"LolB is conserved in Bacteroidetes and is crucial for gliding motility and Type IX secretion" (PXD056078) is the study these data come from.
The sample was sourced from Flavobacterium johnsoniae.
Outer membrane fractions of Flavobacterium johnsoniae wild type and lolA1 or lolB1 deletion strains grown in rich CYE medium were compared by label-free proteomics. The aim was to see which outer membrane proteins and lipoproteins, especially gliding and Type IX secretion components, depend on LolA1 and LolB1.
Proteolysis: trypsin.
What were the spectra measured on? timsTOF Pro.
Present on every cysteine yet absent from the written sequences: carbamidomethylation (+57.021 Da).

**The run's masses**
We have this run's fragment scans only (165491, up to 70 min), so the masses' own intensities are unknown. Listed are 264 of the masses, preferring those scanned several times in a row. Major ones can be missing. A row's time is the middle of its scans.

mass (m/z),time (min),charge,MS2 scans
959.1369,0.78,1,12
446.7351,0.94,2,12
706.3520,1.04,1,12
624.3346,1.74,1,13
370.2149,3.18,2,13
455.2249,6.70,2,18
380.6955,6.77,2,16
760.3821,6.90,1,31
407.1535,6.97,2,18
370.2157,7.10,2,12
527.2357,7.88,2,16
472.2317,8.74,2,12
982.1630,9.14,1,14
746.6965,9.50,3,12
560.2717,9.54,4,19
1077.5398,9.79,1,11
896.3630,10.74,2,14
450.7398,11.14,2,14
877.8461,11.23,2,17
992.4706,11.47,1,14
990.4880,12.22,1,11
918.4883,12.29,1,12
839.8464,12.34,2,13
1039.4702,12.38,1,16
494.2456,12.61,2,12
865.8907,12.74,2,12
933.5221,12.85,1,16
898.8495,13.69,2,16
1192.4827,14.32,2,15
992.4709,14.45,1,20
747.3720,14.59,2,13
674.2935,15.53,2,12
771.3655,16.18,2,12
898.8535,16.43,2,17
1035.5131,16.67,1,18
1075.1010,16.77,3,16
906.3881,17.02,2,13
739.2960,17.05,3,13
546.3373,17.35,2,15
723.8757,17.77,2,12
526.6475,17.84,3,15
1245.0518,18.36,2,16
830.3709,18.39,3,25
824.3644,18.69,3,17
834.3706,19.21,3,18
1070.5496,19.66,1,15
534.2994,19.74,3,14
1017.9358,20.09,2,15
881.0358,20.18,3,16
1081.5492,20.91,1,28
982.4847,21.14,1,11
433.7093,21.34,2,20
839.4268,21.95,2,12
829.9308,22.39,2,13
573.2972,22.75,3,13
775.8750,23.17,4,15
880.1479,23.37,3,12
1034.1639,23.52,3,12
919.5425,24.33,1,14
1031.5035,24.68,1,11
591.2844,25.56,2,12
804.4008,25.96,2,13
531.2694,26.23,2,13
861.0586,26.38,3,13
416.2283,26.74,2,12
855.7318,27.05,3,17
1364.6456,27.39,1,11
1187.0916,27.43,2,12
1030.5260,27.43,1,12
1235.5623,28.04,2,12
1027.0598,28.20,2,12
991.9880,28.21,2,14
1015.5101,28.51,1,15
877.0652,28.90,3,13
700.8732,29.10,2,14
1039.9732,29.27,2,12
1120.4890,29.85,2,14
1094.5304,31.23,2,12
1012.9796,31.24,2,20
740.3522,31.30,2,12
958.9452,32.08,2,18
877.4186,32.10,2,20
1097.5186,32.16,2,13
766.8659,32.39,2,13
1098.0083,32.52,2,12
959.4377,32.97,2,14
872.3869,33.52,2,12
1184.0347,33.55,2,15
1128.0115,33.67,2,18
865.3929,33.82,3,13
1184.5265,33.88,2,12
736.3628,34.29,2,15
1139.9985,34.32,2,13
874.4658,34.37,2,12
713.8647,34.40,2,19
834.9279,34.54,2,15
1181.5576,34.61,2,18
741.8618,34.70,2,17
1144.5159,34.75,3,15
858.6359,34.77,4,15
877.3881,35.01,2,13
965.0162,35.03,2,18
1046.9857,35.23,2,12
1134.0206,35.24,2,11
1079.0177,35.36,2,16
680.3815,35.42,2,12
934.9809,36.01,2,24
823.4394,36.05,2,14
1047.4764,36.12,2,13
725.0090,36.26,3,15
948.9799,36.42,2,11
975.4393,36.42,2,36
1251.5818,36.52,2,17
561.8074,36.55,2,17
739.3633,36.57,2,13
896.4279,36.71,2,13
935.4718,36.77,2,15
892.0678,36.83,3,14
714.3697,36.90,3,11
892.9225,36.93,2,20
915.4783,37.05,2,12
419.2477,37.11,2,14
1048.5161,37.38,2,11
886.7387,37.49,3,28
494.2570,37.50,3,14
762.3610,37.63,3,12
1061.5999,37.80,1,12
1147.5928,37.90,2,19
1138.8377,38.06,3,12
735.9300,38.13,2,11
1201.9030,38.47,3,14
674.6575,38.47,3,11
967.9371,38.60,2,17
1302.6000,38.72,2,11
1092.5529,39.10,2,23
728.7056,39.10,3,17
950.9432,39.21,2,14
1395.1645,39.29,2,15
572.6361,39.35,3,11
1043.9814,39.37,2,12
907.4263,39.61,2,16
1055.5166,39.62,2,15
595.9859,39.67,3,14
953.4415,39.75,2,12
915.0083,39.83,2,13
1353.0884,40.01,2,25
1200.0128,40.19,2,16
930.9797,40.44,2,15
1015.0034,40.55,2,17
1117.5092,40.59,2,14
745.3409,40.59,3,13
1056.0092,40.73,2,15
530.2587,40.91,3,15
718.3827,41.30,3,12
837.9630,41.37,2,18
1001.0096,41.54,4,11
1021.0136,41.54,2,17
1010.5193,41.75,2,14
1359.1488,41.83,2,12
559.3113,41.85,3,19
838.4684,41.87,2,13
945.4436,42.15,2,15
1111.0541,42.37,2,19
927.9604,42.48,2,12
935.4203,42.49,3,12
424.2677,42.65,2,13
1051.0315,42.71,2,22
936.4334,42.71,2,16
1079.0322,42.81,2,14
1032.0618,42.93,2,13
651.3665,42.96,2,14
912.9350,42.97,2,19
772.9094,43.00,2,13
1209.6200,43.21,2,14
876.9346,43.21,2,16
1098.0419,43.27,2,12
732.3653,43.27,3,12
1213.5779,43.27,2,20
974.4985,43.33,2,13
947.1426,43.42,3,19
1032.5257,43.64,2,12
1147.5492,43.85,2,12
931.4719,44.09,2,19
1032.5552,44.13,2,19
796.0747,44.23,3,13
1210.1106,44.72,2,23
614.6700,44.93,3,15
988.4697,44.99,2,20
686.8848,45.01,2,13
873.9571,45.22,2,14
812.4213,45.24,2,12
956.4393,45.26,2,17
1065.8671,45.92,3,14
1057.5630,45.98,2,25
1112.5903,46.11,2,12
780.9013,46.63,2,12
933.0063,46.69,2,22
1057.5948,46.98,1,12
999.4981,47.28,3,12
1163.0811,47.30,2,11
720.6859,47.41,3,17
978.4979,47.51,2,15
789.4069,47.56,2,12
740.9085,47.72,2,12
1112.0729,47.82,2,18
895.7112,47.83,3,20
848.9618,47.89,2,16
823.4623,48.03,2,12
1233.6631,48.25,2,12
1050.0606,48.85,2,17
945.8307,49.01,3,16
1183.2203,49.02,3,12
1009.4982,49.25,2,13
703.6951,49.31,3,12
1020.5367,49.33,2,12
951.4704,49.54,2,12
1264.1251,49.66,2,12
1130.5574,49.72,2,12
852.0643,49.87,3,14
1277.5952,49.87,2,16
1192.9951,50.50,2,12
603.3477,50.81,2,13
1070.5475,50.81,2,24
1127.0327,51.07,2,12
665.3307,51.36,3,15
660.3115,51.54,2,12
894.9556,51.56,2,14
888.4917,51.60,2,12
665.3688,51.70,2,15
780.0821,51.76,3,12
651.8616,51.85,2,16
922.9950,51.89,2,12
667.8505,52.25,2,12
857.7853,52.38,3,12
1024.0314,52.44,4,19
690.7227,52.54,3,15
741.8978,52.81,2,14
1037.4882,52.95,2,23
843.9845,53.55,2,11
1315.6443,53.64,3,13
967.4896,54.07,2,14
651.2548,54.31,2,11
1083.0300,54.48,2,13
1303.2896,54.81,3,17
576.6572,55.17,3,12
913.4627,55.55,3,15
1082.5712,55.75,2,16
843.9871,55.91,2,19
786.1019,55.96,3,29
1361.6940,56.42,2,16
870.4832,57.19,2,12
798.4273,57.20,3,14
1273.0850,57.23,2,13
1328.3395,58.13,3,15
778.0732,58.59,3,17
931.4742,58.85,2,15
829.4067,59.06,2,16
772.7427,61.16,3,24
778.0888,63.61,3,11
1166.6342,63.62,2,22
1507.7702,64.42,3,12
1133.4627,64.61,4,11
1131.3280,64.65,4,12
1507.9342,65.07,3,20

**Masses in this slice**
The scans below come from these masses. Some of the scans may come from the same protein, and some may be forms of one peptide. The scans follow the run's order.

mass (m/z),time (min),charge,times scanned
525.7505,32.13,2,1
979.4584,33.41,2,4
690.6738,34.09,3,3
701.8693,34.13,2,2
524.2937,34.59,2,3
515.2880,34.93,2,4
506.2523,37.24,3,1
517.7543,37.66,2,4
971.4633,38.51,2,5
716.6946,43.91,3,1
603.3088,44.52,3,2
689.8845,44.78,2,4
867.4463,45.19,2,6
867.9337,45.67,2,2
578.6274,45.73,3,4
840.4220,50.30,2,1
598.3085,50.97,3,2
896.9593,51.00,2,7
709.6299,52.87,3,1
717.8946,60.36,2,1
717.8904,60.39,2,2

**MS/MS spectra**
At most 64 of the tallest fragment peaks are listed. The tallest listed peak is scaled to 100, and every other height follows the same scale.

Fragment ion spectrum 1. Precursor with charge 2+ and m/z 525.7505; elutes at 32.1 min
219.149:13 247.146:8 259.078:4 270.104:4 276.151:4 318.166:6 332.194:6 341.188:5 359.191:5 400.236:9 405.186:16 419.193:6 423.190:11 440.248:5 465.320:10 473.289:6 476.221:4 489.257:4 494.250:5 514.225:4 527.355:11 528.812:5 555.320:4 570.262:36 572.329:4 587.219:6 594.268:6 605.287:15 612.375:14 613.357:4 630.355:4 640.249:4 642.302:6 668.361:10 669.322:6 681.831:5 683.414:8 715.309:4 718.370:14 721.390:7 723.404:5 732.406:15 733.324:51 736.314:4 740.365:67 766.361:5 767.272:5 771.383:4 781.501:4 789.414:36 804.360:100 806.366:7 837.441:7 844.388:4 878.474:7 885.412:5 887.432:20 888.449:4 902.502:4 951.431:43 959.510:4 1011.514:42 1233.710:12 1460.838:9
Assignment: VFAYFM[+15.9949]EK
Reliability: confident
Peak labels:
- 219.149: a2
- 247.146: b2
- 276.151: y2
- 359.191: y3-64
- 405.186: y3-18
- 423.190: y3
- 476.221: y7^2+
- 570.262: y4
- 587.219: int(YFM[+15.9949]E)
- 669.322: y5-64
- 715.309: y5-18
- 733.324: y5
- 740.365: y6-64
- 804.360: y6
- 887.432: y7-64
- 951.431: y7
Probable second peptide in the scan: FLALAEETR [z=2] - y5 605.287, y6 718.370, y7 789.414, y8 902.502

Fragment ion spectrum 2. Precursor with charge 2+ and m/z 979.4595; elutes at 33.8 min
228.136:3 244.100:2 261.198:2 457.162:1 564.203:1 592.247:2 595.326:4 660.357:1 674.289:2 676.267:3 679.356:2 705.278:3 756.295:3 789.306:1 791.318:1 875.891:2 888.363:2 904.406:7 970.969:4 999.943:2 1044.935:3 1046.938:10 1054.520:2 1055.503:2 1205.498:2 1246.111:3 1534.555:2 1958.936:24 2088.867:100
Assignment: VQM[+15.9949]TDEAIFNDTSETIK
Reliability: tentative
Peak labels:
- 228.136: b2
- 660.357: y6-18
- 791.318: b7
- 904.406: b8
- 1054.520: y9

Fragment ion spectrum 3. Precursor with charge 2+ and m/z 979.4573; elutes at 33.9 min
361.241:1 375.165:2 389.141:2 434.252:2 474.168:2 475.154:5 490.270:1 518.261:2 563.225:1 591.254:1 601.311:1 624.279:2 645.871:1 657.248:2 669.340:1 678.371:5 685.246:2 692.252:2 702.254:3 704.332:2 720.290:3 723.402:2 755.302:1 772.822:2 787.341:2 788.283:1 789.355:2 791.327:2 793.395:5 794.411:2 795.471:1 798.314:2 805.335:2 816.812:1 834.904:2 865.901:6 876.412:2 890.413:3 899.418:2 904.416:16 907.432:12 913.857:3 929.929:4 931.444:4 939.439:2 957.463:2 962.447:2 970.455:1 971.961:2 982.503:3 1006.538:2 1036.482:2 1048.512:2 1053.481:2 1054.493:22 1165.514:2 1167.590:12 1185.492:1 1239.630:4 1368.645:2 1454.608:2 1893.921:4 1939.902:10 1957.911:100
Assignment: VQM[+15.9949]TDEAIFNDTSETIK
Reliability: confident
Peak labels:
- 361.241: y3
- 375.165: b3
- 591.254: b5
- 678.371: y6
- 720.290: b6
- 791.327: b7
- 793.395: y7
- 865.901: y15^2+
- 876.412: a8
- 890.413: y8-17
- 904.416: b8
- 907.432: y8
- 929.929: y16^2+
- 970.455: p-18^2+
- 1036.482: y9-18
- 1054.493: y9
- 1165.514: b10
- 1167.590: y10
- 1957.911: p

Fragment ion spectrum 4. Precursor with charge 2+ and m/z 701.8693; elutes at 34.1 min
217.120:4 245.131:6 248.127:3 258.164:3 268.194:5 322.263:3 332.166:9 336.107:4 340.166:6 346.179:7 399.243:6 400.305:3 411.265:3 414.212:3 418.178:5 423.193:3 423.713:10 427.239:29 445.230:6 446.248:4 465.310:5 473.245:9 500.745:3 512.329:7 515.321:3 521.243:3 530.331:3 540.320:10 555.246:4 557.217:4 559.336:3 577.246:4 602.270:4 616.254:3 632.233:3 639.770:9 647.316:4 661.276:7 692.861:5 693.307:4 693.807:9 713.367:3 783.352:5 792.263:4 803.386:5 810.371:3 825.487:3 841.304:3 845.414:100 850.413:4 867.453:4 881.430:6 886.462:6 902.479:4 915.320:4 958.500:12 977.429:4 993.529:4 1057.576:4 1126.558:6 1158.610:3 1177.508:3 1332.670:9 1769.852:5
Assignment: LMTVLPTDTAANR
Reliability: fairly confident
Peak labels:
- 245.131: b2
- 332.166: int(MTV)
- 346.179: b3
- 411.265: int(TVLP)
- 414.212: y4-17
- 427.239: b4-18
- 540.320: b5-18
- 647.316: y6
- 692.861: p-18^2+
- 845.414: y8
- 958.500: y9
- 1057.576: y10
- 1158.610: y11

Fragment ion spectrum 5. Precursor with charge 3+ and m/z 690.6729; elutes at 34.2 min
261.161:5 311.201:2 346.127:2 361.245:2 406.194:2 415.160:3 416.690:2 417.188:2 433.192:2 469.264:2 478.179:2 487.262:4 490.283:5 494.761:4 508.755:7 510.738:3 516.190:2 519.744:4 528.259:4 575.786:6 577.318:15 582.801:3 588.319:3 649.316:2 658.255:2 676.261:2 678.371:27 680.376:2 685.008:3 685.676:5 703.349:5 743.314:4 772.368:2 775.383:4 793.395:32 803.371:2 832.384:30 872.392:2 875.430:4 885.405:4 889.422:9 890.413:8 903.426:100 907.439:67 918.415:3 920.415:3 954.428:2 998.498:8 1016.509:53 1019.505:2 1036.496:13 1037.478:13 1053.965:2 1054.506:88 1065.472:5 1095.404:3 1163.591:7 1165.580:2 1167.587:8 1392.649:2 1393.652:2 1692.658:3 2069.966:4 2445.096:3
Against scan 3, the neutral mass is about 112.10 Da heavier. Recurring here: scan 3's y3, y6, y7, y8, y9 and y10. Shifted by that mass: that scan's b3 to 487.262 (b4 here), b5 to 703.349 (b6 here), b6 to 832.384 (b7 here), b7 to 903.426 (b8 here), b8 to 1016.509 (b9 here).
Assignment: KVQMTDEAIFNDTSETIK
Reliability: confident
Peak labels:
- 261.161: int(IF)
- 346.127: int(TDE)
- 361.245: y3
- 416.690: b7^2+
- 469.264: b4-18
- 487.262: b4
- 490.283: y4
- 508.755: b9^2+
- 575.786: y10-17^2+
- 577.318: y5
- 588.319: b5
- 678.371: y6
- 685.008: p-17^3+
- 703.349: b6
- 775.383: y7-18
- 793.395: y7
- 832.384: b7
- 875.430: a8
- 885.405: b8-18
- 889.422: y8-18
- 890.413: y8-17
- 903.426: b8
- 907.439: y8
- 998.498: b9-18
- 1016.509: b9
- 1036.496: y9-18
- 1037.478: y9-17
- 1054.506: y9
- 1163.591: b10
- 1167.587: y10
- 1392.649: b12
- 1393.652: b12 13C

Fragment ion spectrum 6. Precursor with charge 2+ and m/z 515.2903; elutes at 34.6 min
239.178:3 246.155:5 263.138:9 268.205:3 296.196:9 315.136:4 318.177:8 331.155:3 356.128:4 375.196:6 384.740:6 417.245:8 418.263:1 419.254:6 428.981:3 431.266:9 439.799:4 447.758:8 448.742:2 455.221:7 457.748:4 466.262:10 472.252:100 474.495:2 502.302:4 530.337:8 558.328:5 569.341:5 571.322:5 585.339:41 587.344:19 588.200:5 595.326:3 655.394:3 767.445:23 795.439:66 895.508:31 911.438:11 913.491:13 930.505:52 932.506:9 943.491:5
Assignment: VYS[-18.0106]LLPEAR
Reliability: fairly confident
Peak labels:
- 246.155: y2
- 263.138: b2
- 296.196: int(S[-18.0106]LL)
- 375.196: y3
- 455.221: y4-17
- 472.252: y4
- 530.337: a5
- 558.328: b5
- 585.339: y5
- 655.394: b6
- 767.445: y7
- 913.491: y8-17
- 930.505: y8

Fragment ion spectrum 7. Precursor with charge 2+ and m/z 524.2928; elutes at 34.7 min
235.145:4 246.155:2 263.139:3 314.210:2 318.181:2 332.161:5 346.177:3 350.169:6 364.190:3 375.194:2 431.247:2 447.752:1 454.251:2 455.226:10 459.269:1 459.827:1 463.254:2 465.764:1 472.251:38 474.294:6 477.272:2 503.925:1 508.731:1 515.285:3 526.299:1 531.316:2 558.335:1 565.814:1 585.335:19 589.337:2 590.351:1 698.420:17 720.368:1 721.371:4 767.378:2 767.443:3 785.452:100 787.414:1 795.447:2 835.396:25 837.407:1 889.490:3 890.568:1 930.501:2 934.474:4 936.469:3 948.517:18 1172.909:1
Against scan 6, this peptide measures about 18.01 Da heavier. Shared peaks include scan 6's b2, y2, y3, y4 and y5. Shifted by that mass: that scan's y7 to 785.452, y8 to 948.517.
Assignment: VYSLLPEAR
Reliability: confident
Peak labels:
- 235.145: a2
- 246.155: y2
- 263.139: b2
- 314.210: int(SLL)
- 332.161: b3-18
- 350.169: b3
- 375.194: y3
- 455.226: y4-17
- 463.254: b4
- 472.251: y4
- 477.272: int(YSLL)
- 515.285: p-18^2+
- 585.335: y5
- 698.420: y6
- 767.443: y7-18
- 785.452: y7
- 930.501: y8-18
- 948.517: y8

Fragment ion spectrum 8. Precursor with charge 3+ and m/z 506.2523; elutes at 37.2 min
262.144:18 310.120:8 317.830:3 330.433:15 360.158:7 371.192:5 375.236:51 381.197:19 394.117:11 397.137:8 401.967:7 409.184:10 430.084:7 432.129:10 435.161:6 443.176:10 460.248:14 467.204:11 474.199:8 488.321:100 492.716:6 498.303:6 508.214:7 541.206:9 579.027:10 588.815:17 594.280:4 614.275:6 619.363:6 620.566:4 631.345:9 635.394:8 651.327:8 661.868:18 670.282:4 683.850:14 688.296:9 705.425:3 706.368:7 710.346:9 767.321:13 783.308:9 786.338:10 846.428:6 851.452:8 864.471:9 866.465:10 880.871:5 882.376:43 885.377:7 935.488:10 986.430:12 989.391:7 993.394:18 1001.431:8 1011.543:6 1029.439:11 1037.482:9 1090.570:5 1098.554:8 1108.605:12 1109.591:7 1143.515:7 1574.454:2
Assignment: VDGHPFNDFIISR
Reliability: fairly confident
Peak labels:
- 375.236: y3
- 409.184: b4
- 474.199: int(PFND)
- 488.321: y4
- 635.394: y5
- 864.471: y7
- 882.376: b8
- 1011.543: y8
- 1029.439: b9
- 1090.570: y9-18

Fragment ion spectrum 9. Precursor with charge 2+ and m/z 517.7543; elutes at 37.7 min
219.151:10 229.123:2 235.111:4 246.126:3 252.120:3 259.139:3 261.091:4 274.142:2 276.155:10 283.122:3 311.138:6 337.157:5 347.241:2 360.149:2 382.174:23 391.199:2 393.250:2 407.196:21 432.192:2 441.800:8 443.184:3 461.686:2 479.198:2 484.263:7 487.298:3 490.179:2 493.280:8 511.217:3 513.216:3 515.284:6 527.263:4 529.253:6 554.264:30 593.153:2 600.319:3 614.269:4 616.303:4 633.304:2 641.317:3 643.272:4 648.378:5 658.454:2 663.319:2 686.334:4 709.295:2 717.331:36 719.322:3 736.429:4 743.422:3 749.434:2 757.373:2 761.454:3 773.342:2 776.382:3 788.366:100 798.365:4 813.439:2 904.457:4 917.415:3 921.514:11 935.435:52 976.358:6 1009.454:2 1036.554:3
Compared with scan 1, this peptide measures about 15.99 Da lighter. Shared peaks include scan 1's y2. Shifted by that mass: that scan's y3 to 407.196, y4 to 554.264, y5 to 717.331, y6 to 788.366, y7 to 935.435.
Assignment: VFAYFMEK
Reliability: confident
Peak labels:
- 219.151: a2
- 261.091: int(ME)
- 276.155: y2
- 311.138: int(YF)
- 382.174: int(FAY)
- 407.196: y3
- 513.216: int(AYFM)
- 554.264: y4
- 717.331: y5
- 788.366: y6
- 917.415: y7-18
- 935.435: y7

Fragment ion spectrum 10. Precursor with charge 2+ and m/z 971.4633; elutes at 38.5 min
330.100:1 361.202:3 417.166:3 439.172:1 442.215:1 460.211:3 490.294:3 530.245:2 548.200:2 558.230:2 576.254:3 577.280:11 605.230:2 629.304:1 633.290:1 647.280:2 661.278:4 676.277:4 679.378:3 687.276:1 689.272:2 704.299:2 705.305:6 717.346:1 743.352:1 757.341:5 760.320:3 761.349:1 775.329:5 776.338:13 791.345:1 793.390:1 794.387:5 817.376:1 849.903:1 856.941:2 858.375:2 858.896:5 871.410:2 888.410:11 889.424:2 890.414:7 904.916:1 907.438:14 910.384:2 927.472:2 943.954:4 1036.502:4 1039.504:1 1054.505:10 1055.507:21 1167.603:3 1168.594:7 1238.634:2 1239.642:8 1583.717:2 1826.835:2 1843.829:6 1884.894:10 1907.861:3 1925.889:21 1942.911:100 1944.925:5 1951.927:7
Against scan 3, the neutral mass is about 15.99 Da lighter. Recurring here: that scan's y7, y8, y9 and y10. Shifted by that mass: scan 3's b6 to 704.299, b7 to 775.329, b8 to 888.410.
Assignment: VQMTDEAIFNDTSETIK
Reliability: fairly confident
Peak labels:
- 442.215: b4-18
- 490.294: y4
- 558.230: b5-17
- 687.276: b6-17
- 704.299: b6
- 775.329: b7
- 793.390: y7
- 888.410: b8
- 889.424: y8-18
- 890.414: y8-17
- 907.438: y8
- 1036.502: y9-18
- 1054.505: y9
- 1167.603: y10
- 1238.634: y11
- 1583.717: y14

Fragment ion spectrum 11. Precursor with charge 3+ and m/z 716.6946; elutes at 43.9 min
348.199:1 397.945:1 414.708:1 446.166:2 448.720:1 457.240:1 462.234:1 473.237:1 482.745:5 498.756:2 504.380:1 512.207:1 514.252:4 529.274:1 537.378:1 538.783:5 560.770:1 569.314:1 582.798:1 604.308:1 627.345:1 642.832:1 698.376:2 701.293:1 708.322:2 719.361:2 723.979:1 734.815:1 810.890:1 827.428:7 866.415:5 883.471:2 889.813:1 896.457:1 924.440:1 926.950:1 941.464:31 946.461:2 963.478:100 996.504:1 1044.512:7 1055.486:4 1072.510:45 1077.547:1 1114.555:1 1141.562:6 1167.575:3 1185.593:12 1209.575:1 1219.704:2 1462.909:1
Assignment: DGNKLVAENMIPFEEINSK
Reliability: confident
Peak labels:
- 462.234: b9-18^2+
- 473.237: y8-18^2+
- 538.783: y9^2+
- 604.308: y10^2+
- 627.345: b6
- 698.376: b7
- 719.361: y6
- 810.890: y14^2+
- 827.428: b8
- 866.415: y7
- 924.440: b9-17
- 941.464: b9
- 946.461: y8-17
- 963.478: y8
- 1044.512: a10
- 1055.486: b10-17
- 1072.510: b10
- 1167.575: b11-18
- 1185.593: b11

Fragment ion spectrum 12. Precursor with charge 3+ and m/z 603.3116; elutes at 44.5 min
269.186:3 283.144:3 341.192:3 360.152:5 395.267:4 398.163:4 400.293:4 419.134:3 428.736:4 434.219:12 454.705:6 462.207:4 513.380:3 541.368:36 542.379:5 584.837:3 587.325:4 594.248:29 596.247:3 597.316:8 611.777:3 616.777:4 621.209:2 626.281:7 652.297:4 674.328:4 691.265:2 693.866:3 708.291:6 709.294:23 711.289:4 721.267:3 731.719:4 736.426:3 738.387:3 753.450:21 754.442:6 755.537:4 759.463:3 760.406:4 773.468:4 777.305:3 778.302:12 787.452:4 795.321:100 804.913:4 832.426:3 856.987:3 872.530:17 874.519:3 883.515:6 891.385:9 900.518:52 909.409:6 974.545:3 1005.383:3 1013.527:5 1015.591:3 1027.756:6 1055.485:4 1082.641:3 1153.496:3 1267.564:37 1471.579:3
Assignment: KVSLIPDFISNCGMAR
Reliability: fairly confident
Peak labels:
- 360.152: int(PDF)
- 398.163: y7^2+
- 419.134: int(SNCG)
- 434.219: y4
- 454.705: y8^2+
- 541.368: b5
- 594.248: y5
- 597.316: p-18^3+
- 691.265: y6-17
- 708.291: y6
- 736.426: b7-17
- 753.450: b7
- 777.305: y7-18
- 778.302: y7-17
- 795.321: y7
- 891.385: y8-17
- 900.518: b8
- 1055.485: y9
- 1082.641: b10-18
- 1153.496: y10-17
- 1267.564: y11

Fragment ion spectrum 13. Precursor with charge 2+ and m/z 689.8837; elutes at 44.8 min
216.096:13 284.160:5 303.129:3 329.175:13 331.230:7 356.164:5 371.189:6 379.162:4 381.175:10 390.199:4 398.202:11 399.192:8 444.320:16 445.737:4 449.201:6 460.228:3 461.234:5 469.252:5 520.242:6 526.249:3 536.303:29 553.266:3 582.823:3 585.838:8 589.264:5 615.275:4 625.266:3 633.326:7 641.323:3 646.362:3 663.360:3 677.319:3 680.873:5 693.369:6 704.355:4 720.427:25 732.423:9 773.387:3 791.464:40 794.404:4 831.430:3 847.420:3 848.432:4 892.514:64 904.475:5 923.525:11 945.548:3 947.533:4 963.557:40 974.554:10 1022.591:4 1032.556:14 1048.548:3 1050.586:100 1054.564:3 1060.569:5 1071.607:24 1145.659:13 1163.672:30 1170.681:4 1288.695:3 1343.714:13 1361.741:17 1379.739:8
Assignment: TNISATAFEIALK
Reliability: confident
Peak labels:
- 216.096: b2
- 331.230: y3
- 398.202: b4-18
- 399.192: b4-17
- 444.320: y4
- 449.201: int(TAFE)
- 641.323: b7-18
- 680.873: p-18^2+
- 720.427: y6
- 791.464: y7
- 892.514: y8
- 945.548: y9-18
- 963.557: y9
- 1032.556: y10-18
- 1048.548: b10
- 1050.586: y10
- 1145.659: y11-18
- 1163.672: y11

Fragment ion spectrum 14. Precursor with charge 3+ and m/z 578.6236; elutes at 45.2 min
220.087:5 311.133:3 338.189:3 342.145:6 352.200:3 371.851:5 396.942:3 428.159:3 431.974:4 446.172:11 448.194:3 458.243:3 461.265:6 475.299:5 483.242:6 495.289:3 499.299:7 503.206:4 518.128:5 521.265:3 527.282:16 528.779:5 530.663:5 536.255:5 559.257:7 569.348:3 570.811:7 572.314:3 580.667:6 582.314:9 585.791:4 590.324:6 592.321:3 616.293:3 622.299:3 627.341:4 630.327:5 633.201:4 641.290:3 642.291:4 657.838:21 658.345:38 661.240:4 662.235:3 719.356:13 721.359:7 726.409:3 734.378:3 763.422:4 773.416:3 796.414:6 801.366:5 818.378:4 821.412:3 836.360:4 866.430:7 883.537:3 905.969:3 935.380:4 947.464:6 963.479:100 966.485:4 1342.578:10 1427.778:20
Against scan 11, the neutral mass is about 414.21 Da lighter. The peaks in common include that scan's y6, y7 and y8.
Assignment: LVAENMIPFEEINSK
Reliability: fairly confident
Peak labels:
- 446.172: int(AENM)
- 461.265: y4
- 527.282: b5
- 572.314: y5-18
- 590.324: y5
- 641.290: b6-17
- 719.356: y6
- 866.430: y7
- 963.479: y8

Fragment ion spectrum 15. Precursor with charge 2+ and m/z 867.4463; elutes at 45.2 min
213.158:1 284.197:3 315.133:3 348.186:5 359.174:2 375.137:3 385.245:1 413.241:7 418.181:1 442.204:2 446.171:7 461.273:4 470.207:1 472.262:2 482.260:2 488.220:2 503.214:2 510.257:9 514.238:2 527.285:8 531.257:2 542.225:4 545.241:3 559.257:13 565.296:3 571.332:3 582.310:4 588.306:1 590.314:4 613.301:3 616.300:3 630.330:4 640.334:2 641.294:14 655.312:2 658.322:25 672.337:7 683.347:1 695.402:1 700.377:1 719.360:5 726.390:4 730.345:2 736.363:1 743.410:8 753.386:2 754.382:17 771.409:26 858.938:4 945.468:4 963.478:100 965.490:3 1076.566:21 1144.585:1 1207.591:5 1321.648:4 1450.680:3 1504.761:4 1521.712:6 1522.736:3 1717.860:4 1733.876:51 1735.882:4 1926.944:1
The same neutral mass as scan 14, at another charge and at about the same time. Shared peaks include that scan's b5, y4, y5, y6 and y8.
Assignment: LVAENMIPFEEINSK
Reliability: confident
Peak labels:
- 213.158: b2
- 284.197: b3
- 348.186: y3
- 359.174: int(NMI)
- 385.245: a4
- 413.241: b4
- 446.171: int(AENM)
- 461.273: y4
- 488.220: int(ENMI)
- 503.214: int(PFEE)
- 510.257: b5-17
- 527.285: b5
- 590.314: y5
- 616.300: int(PFEEI)
- 630.330: a6
- 641.294: b6-17
- 658.322: b6
- 719.360: y6
- 730.345: int(PFEEIN)
- 743.410: a7
- 753.386: b7-18
- 754.382: b7-17
- 771.409: b7
- 858.938: p-17^2+
- 945.468: y8-18
- 963.478: y8
- 1076.566: y9
- 1144.585: b10
- 1207.591: y10
- 1321.648: y11
- 1450.680: y12
- 1521.712: y13
- 1733.876: p

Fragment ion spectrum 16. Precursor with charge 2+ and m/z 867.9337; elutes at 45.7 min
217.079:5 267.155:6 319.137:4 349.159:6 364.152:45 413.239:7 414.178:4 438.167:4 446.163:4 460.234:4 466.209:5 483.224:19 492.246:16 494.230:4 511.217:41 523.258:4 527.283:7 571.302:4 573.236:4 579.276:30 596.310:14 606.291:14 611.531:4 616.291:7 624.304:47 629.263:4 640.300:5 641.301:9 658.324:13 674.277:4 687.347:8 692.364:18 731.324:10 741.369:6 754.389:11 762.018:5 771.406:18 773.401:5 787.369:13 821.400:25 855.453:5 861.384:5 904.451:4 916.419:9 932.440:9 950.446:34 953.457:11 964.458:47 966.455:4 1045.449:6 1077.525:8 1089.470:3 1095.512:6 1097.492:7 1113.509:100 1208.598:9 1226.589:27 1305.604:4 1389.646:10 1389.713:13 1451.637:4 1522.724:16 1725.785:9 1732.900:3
Assignment: no peptide assigned

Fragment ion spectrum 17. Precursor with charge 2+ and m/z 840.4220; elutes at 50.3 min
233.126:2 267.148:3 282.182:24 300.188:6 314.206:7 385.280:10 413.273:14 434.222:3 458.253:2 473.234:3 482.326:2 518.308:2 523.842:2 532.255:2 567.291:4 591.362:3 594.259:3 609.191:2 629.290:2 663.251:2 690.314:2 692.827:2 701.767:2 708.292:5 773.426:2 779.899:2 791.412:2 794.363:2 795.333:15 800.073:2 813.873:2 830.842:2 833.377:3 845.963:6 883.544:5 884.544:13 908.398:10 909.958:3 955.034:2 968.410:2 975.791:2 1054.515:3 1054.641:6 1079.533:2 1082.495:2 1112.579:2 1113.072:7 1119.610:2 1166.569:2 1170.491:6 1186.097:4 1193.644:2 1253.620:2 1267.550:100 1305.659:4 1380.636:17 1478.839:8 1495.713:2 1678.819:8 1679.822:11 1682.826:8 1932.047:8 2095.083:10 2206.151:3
Compared with scan 12, this peptide measures about 128.08 Da lighter. Shared peaks include scan 12's y4, y5, y6, y7 and y11.
Assignment: VSLIPDFISNCGMAR
Reliability: confident
Peak labels:
- 282.182: b3-18
- 300.188: b3
- 314.206: int(SLI)
- 385.280: a4
- 413.273: b4
- 434.222: y4
- 473.234: int(IPDF)
- 594.259: y5
- 708.292: y6
- 795.333: y7
- 908.398: y8
- 1170.491: y10
- 1267.550: y11
- 1380.636: y12
- 1679.822: p

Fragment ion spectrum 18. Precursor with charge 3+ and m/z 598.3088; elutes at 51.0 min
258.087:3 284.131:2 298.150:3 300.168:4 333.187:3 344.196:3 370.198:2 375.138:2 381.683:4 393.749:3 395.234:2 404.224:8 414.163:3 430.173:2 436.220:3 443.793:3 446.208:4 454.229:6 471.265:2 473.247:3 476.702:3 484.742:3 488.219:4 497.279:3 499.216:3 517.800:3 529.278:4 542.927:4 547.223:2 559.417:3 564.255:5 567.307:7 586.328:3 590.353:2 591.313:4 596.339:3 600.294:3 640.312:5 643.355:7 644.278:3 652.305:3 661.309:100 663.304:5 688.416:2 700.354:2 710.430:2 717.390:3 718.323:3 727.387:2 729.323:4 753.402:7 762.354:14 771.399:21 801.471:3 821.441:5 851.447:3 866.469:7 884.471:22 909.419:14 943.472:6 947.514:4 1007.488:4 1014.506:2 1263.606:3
Assignment: IWTIGAEIFTPCAASR
Reliability: confident
Peak labels:
- 300.168: b2
- 333.187: y3
- 381.683: y7^2+
- 404.224: y4
- 430.173: int(TPCA)
- 446.208: y8-18^2+
- 547.223: y5-17
- 564.255: y5
- 640.312: y12^2+
- 644.278: y6-17
- 661.309: y6
- 753.402: b7-18
- 762.354: y7
- 771.399: b7
- 866.469: b8-18
- 884.471: b8
- 909.419: y8

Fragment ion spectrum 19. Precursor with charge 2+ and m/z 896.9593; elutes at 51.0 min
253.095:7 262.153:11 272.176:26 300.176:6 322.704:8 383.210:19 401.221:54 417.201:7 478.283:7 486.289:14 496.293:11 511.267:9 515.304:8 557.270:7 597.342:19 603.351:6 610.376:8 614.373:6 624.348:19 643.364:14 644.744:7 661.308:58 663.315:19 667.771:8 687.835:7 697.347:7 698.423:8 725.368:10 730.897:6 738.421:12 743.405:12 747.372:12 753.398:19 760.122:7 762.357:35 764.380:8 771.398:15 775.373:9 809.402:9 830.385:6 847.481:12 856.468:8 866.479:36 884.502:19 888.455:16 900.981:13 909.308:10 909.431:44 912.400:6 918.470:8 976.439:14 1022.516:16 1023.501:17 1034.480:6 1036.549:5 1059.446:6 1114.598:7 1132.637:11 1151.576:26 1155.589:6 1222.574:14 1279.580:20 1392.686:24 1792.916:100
Same neutral mass as scan 18, at another charge and at about the same time. Shared peaks include that scan's b2, b7, y6, y7 and y8.
Assignment: IWTIGAEIFTPCAASR
Reliability: confident
Peak labels:
- 262.153: y2
- 272.176: a2
- 300.176: b2
- 383.210: b3-18
- 401.221: b3
- 496.293: b4-18
- 624.348: b6-18
- 661.308: y6
- 687.835: y13-18^2+
- 747.372: y14^2+
- 753.398: b7-18
- 762.357: y7
- 771.398: b7
- 866.479: b8-18
- 884.502: b8
- 888.455: p-17^2+
- 909.431: y8
- 1022.516: y9
- 1114.598: b10-18
- 1222.574: y11
- 1392.686: y13
- 1792.916: p

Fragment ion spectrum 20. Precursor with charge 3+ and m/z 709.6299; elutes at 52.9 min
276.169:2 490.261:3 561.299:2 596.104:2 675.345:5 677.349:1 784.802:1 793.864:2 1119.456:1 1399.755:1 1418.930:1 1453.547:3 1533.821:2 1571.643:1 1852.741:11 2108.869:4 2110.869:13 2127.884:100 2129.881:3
Assignment: no peptide assigned

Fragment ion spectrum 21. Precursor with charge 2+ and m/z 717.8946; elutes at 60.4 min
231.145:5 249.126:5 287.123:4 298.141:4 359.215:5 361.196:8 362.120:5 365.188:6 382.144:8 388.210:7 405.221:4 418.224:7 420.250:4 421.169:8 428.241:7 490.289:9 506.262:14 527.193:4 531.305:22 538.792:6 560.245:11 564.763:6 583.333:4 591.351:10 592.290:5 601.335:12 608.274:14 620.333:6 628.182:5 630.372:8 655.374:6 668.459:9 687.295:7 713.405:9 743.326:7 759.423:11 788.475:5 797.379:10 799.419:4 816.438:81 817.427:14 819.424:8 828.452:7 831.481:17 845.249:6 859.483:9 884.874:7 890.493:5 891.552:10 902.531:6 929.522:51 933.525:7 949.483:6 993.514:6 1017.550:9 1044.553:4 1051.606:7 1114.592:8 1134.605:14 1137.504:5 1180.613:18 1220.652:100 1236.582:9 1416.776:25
Assignment: TLSGFIGEVLGWR
Reliability: confident
Peak labels:
- 361.196: y2
- 418.224: y3
- 506.262: b5
- 531.305: y4
- 538.792: y9^2+
- 601.335: b6-18
- 630.372: y5
- 759.423: y6
- 799.419: y7-17
- 816.438: y7
- 929.522: y8
- 1017.550: b10
- 1220.652: y11

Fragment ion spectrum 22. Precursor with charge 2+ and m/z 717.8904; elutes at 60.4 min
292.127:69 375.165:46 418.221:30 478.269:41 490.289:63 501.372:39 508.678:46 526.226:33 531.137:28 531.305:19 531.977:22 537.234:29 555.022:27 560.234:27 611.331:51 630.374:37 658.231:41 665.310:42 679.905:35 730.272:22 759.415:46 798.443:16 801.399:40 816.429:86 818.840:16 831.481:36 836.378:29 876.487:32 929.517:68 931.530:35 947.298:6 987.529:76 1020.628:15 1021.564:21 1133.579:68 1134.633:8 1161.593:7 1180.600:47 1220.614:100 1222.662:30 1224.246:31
The same precursor as scan 21 and at about the same time. The peaks in common include scan 21's y3, y4, y5, y6, y7 and y8.
Assignment: TLSGFIGEVLGWR
Reliability: confident
Peak labels:
- 418.221: y3
- 531.305: y4
- 630.374: y5
- 759.415: y6
- 816.429: y7
- 929.517: y8

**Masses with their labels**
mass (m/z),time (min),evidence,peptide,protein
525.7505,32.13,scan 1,VFAYFM[+15.9949]EK,"Glu/Leu/Phe/Val dehydrogenase, C terminal (A5FMS4)"
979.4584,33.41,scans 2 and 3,VQM[+15.9949]TDEAIFNDTSETIK,"Glu/Leu/Phe/Val dehydrogenase, C terminal (A5FMS4)"
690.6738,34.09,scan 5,KVQMTDEAIFNDTSETIK,"Glu/Leu/Phe/Val dehydrogenase, C terminal (A5FMS4)"
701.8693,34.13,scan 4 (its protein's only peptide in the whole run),LMTVLPTDTAANR,"Aryl-phospho-beta-D-glucosidase BglC, GH1 family (A0A1M5RW75) (rests on one peptide)"
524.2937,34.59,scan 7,VYSLLPEAR,"Predicted arabinose efflux permease, MFS family (A0A1M5PX74)"
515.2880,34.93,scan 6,VYS[-18.0106]LLPEAR,"Predicted arabinose efflux permease, MFS family (A0A1M5PX74)"
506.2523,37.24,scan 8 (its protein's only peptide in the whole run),VDGHPFNDFIISR,Gluconate 5-dehydrogenase (A0A1J7CE62) (rests on one peptide)
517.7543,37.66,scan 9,VFAYFMEK,"Glu/Leu/Phe/Val dehydrogenase, C terminal (A5FMS4)"
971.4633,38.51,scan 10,VQMTDEAIFNDTSETIK,"Glu/Leu/Phe/Val dehydrogenase, C terminal (A5FMS4)"
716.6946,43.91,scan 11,DGNKLVAENMIPFEEINSK,"Glu/Leu/Phe/Val dehydrogenase, C terminal (A5FMS4)"
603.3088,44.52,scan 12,KVSLIPDFISNCGMAR,"Glu/Leu/Phe/Val dehydrogenase, C terminal (A5FMS4)"
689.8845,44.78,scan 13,TNISATAFEIALK,"Glu/Leu/Phe/Val dehydrogenase, C terminal (A5FMS4)"
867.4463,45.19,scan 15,LVAENMIPFEEINSK,"Glu/Leu/Phe/Val dehydrogenase, C terminal (A5FMS4)"
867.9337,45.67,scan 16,unknown,-
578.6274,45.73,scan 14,LVAENMIPFEEINSK,"Glu/Leu/Phe/Val dehydrogenase, C terminal (A5FMS4)"
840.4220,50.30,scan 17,VSLIPDFISNCGMAR,"Glu/Leu/Phe/Val dehydrogenase, C terminal (A5FMS4)"
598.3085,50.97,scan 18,IWTIGAEIFTPCAASR,"Glu/Leu/Phe/Val dehydrogenase, C terminal (A5FMS4)"
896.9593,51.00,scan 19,IWTIGAEIFTPCAASR,"Glu/Leu/Phe/Val dehydrogenase, C terminal (A5FMS4)"
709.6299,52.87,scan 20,unknown,-
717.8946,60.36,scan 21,TLSGFIGEVLGWR,"Predicted arabinose efflux permease, MFS family (A0A1M5PX74)"
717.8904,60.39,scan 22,TLSGFIGEVLGWR,"Predicted arabinose efflux permease, MFS family (A0A1M5PX74)"

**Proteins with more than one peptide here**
- Scans 1, 3, 5, 9, 10, 11, 12, 13, 14, 15, 17, 18 and 19: 9 peptides of Glu/Leu/Phe/Val dehydrogenase, C terminal (Fjoh_0457, A5FMS4). These scans cover residues 261-295, 338-379 and 393-405 of its 408 residues. Scan 2 may belong here too.
- Scans 6, 7, 21 and 22: 2 peptides of Predicted arabinose efflux permease, MFS family (SAMN05444388_10671, A0A1M5PX74). These scans cover residues 137-149 and 311-319 of its 384 residues.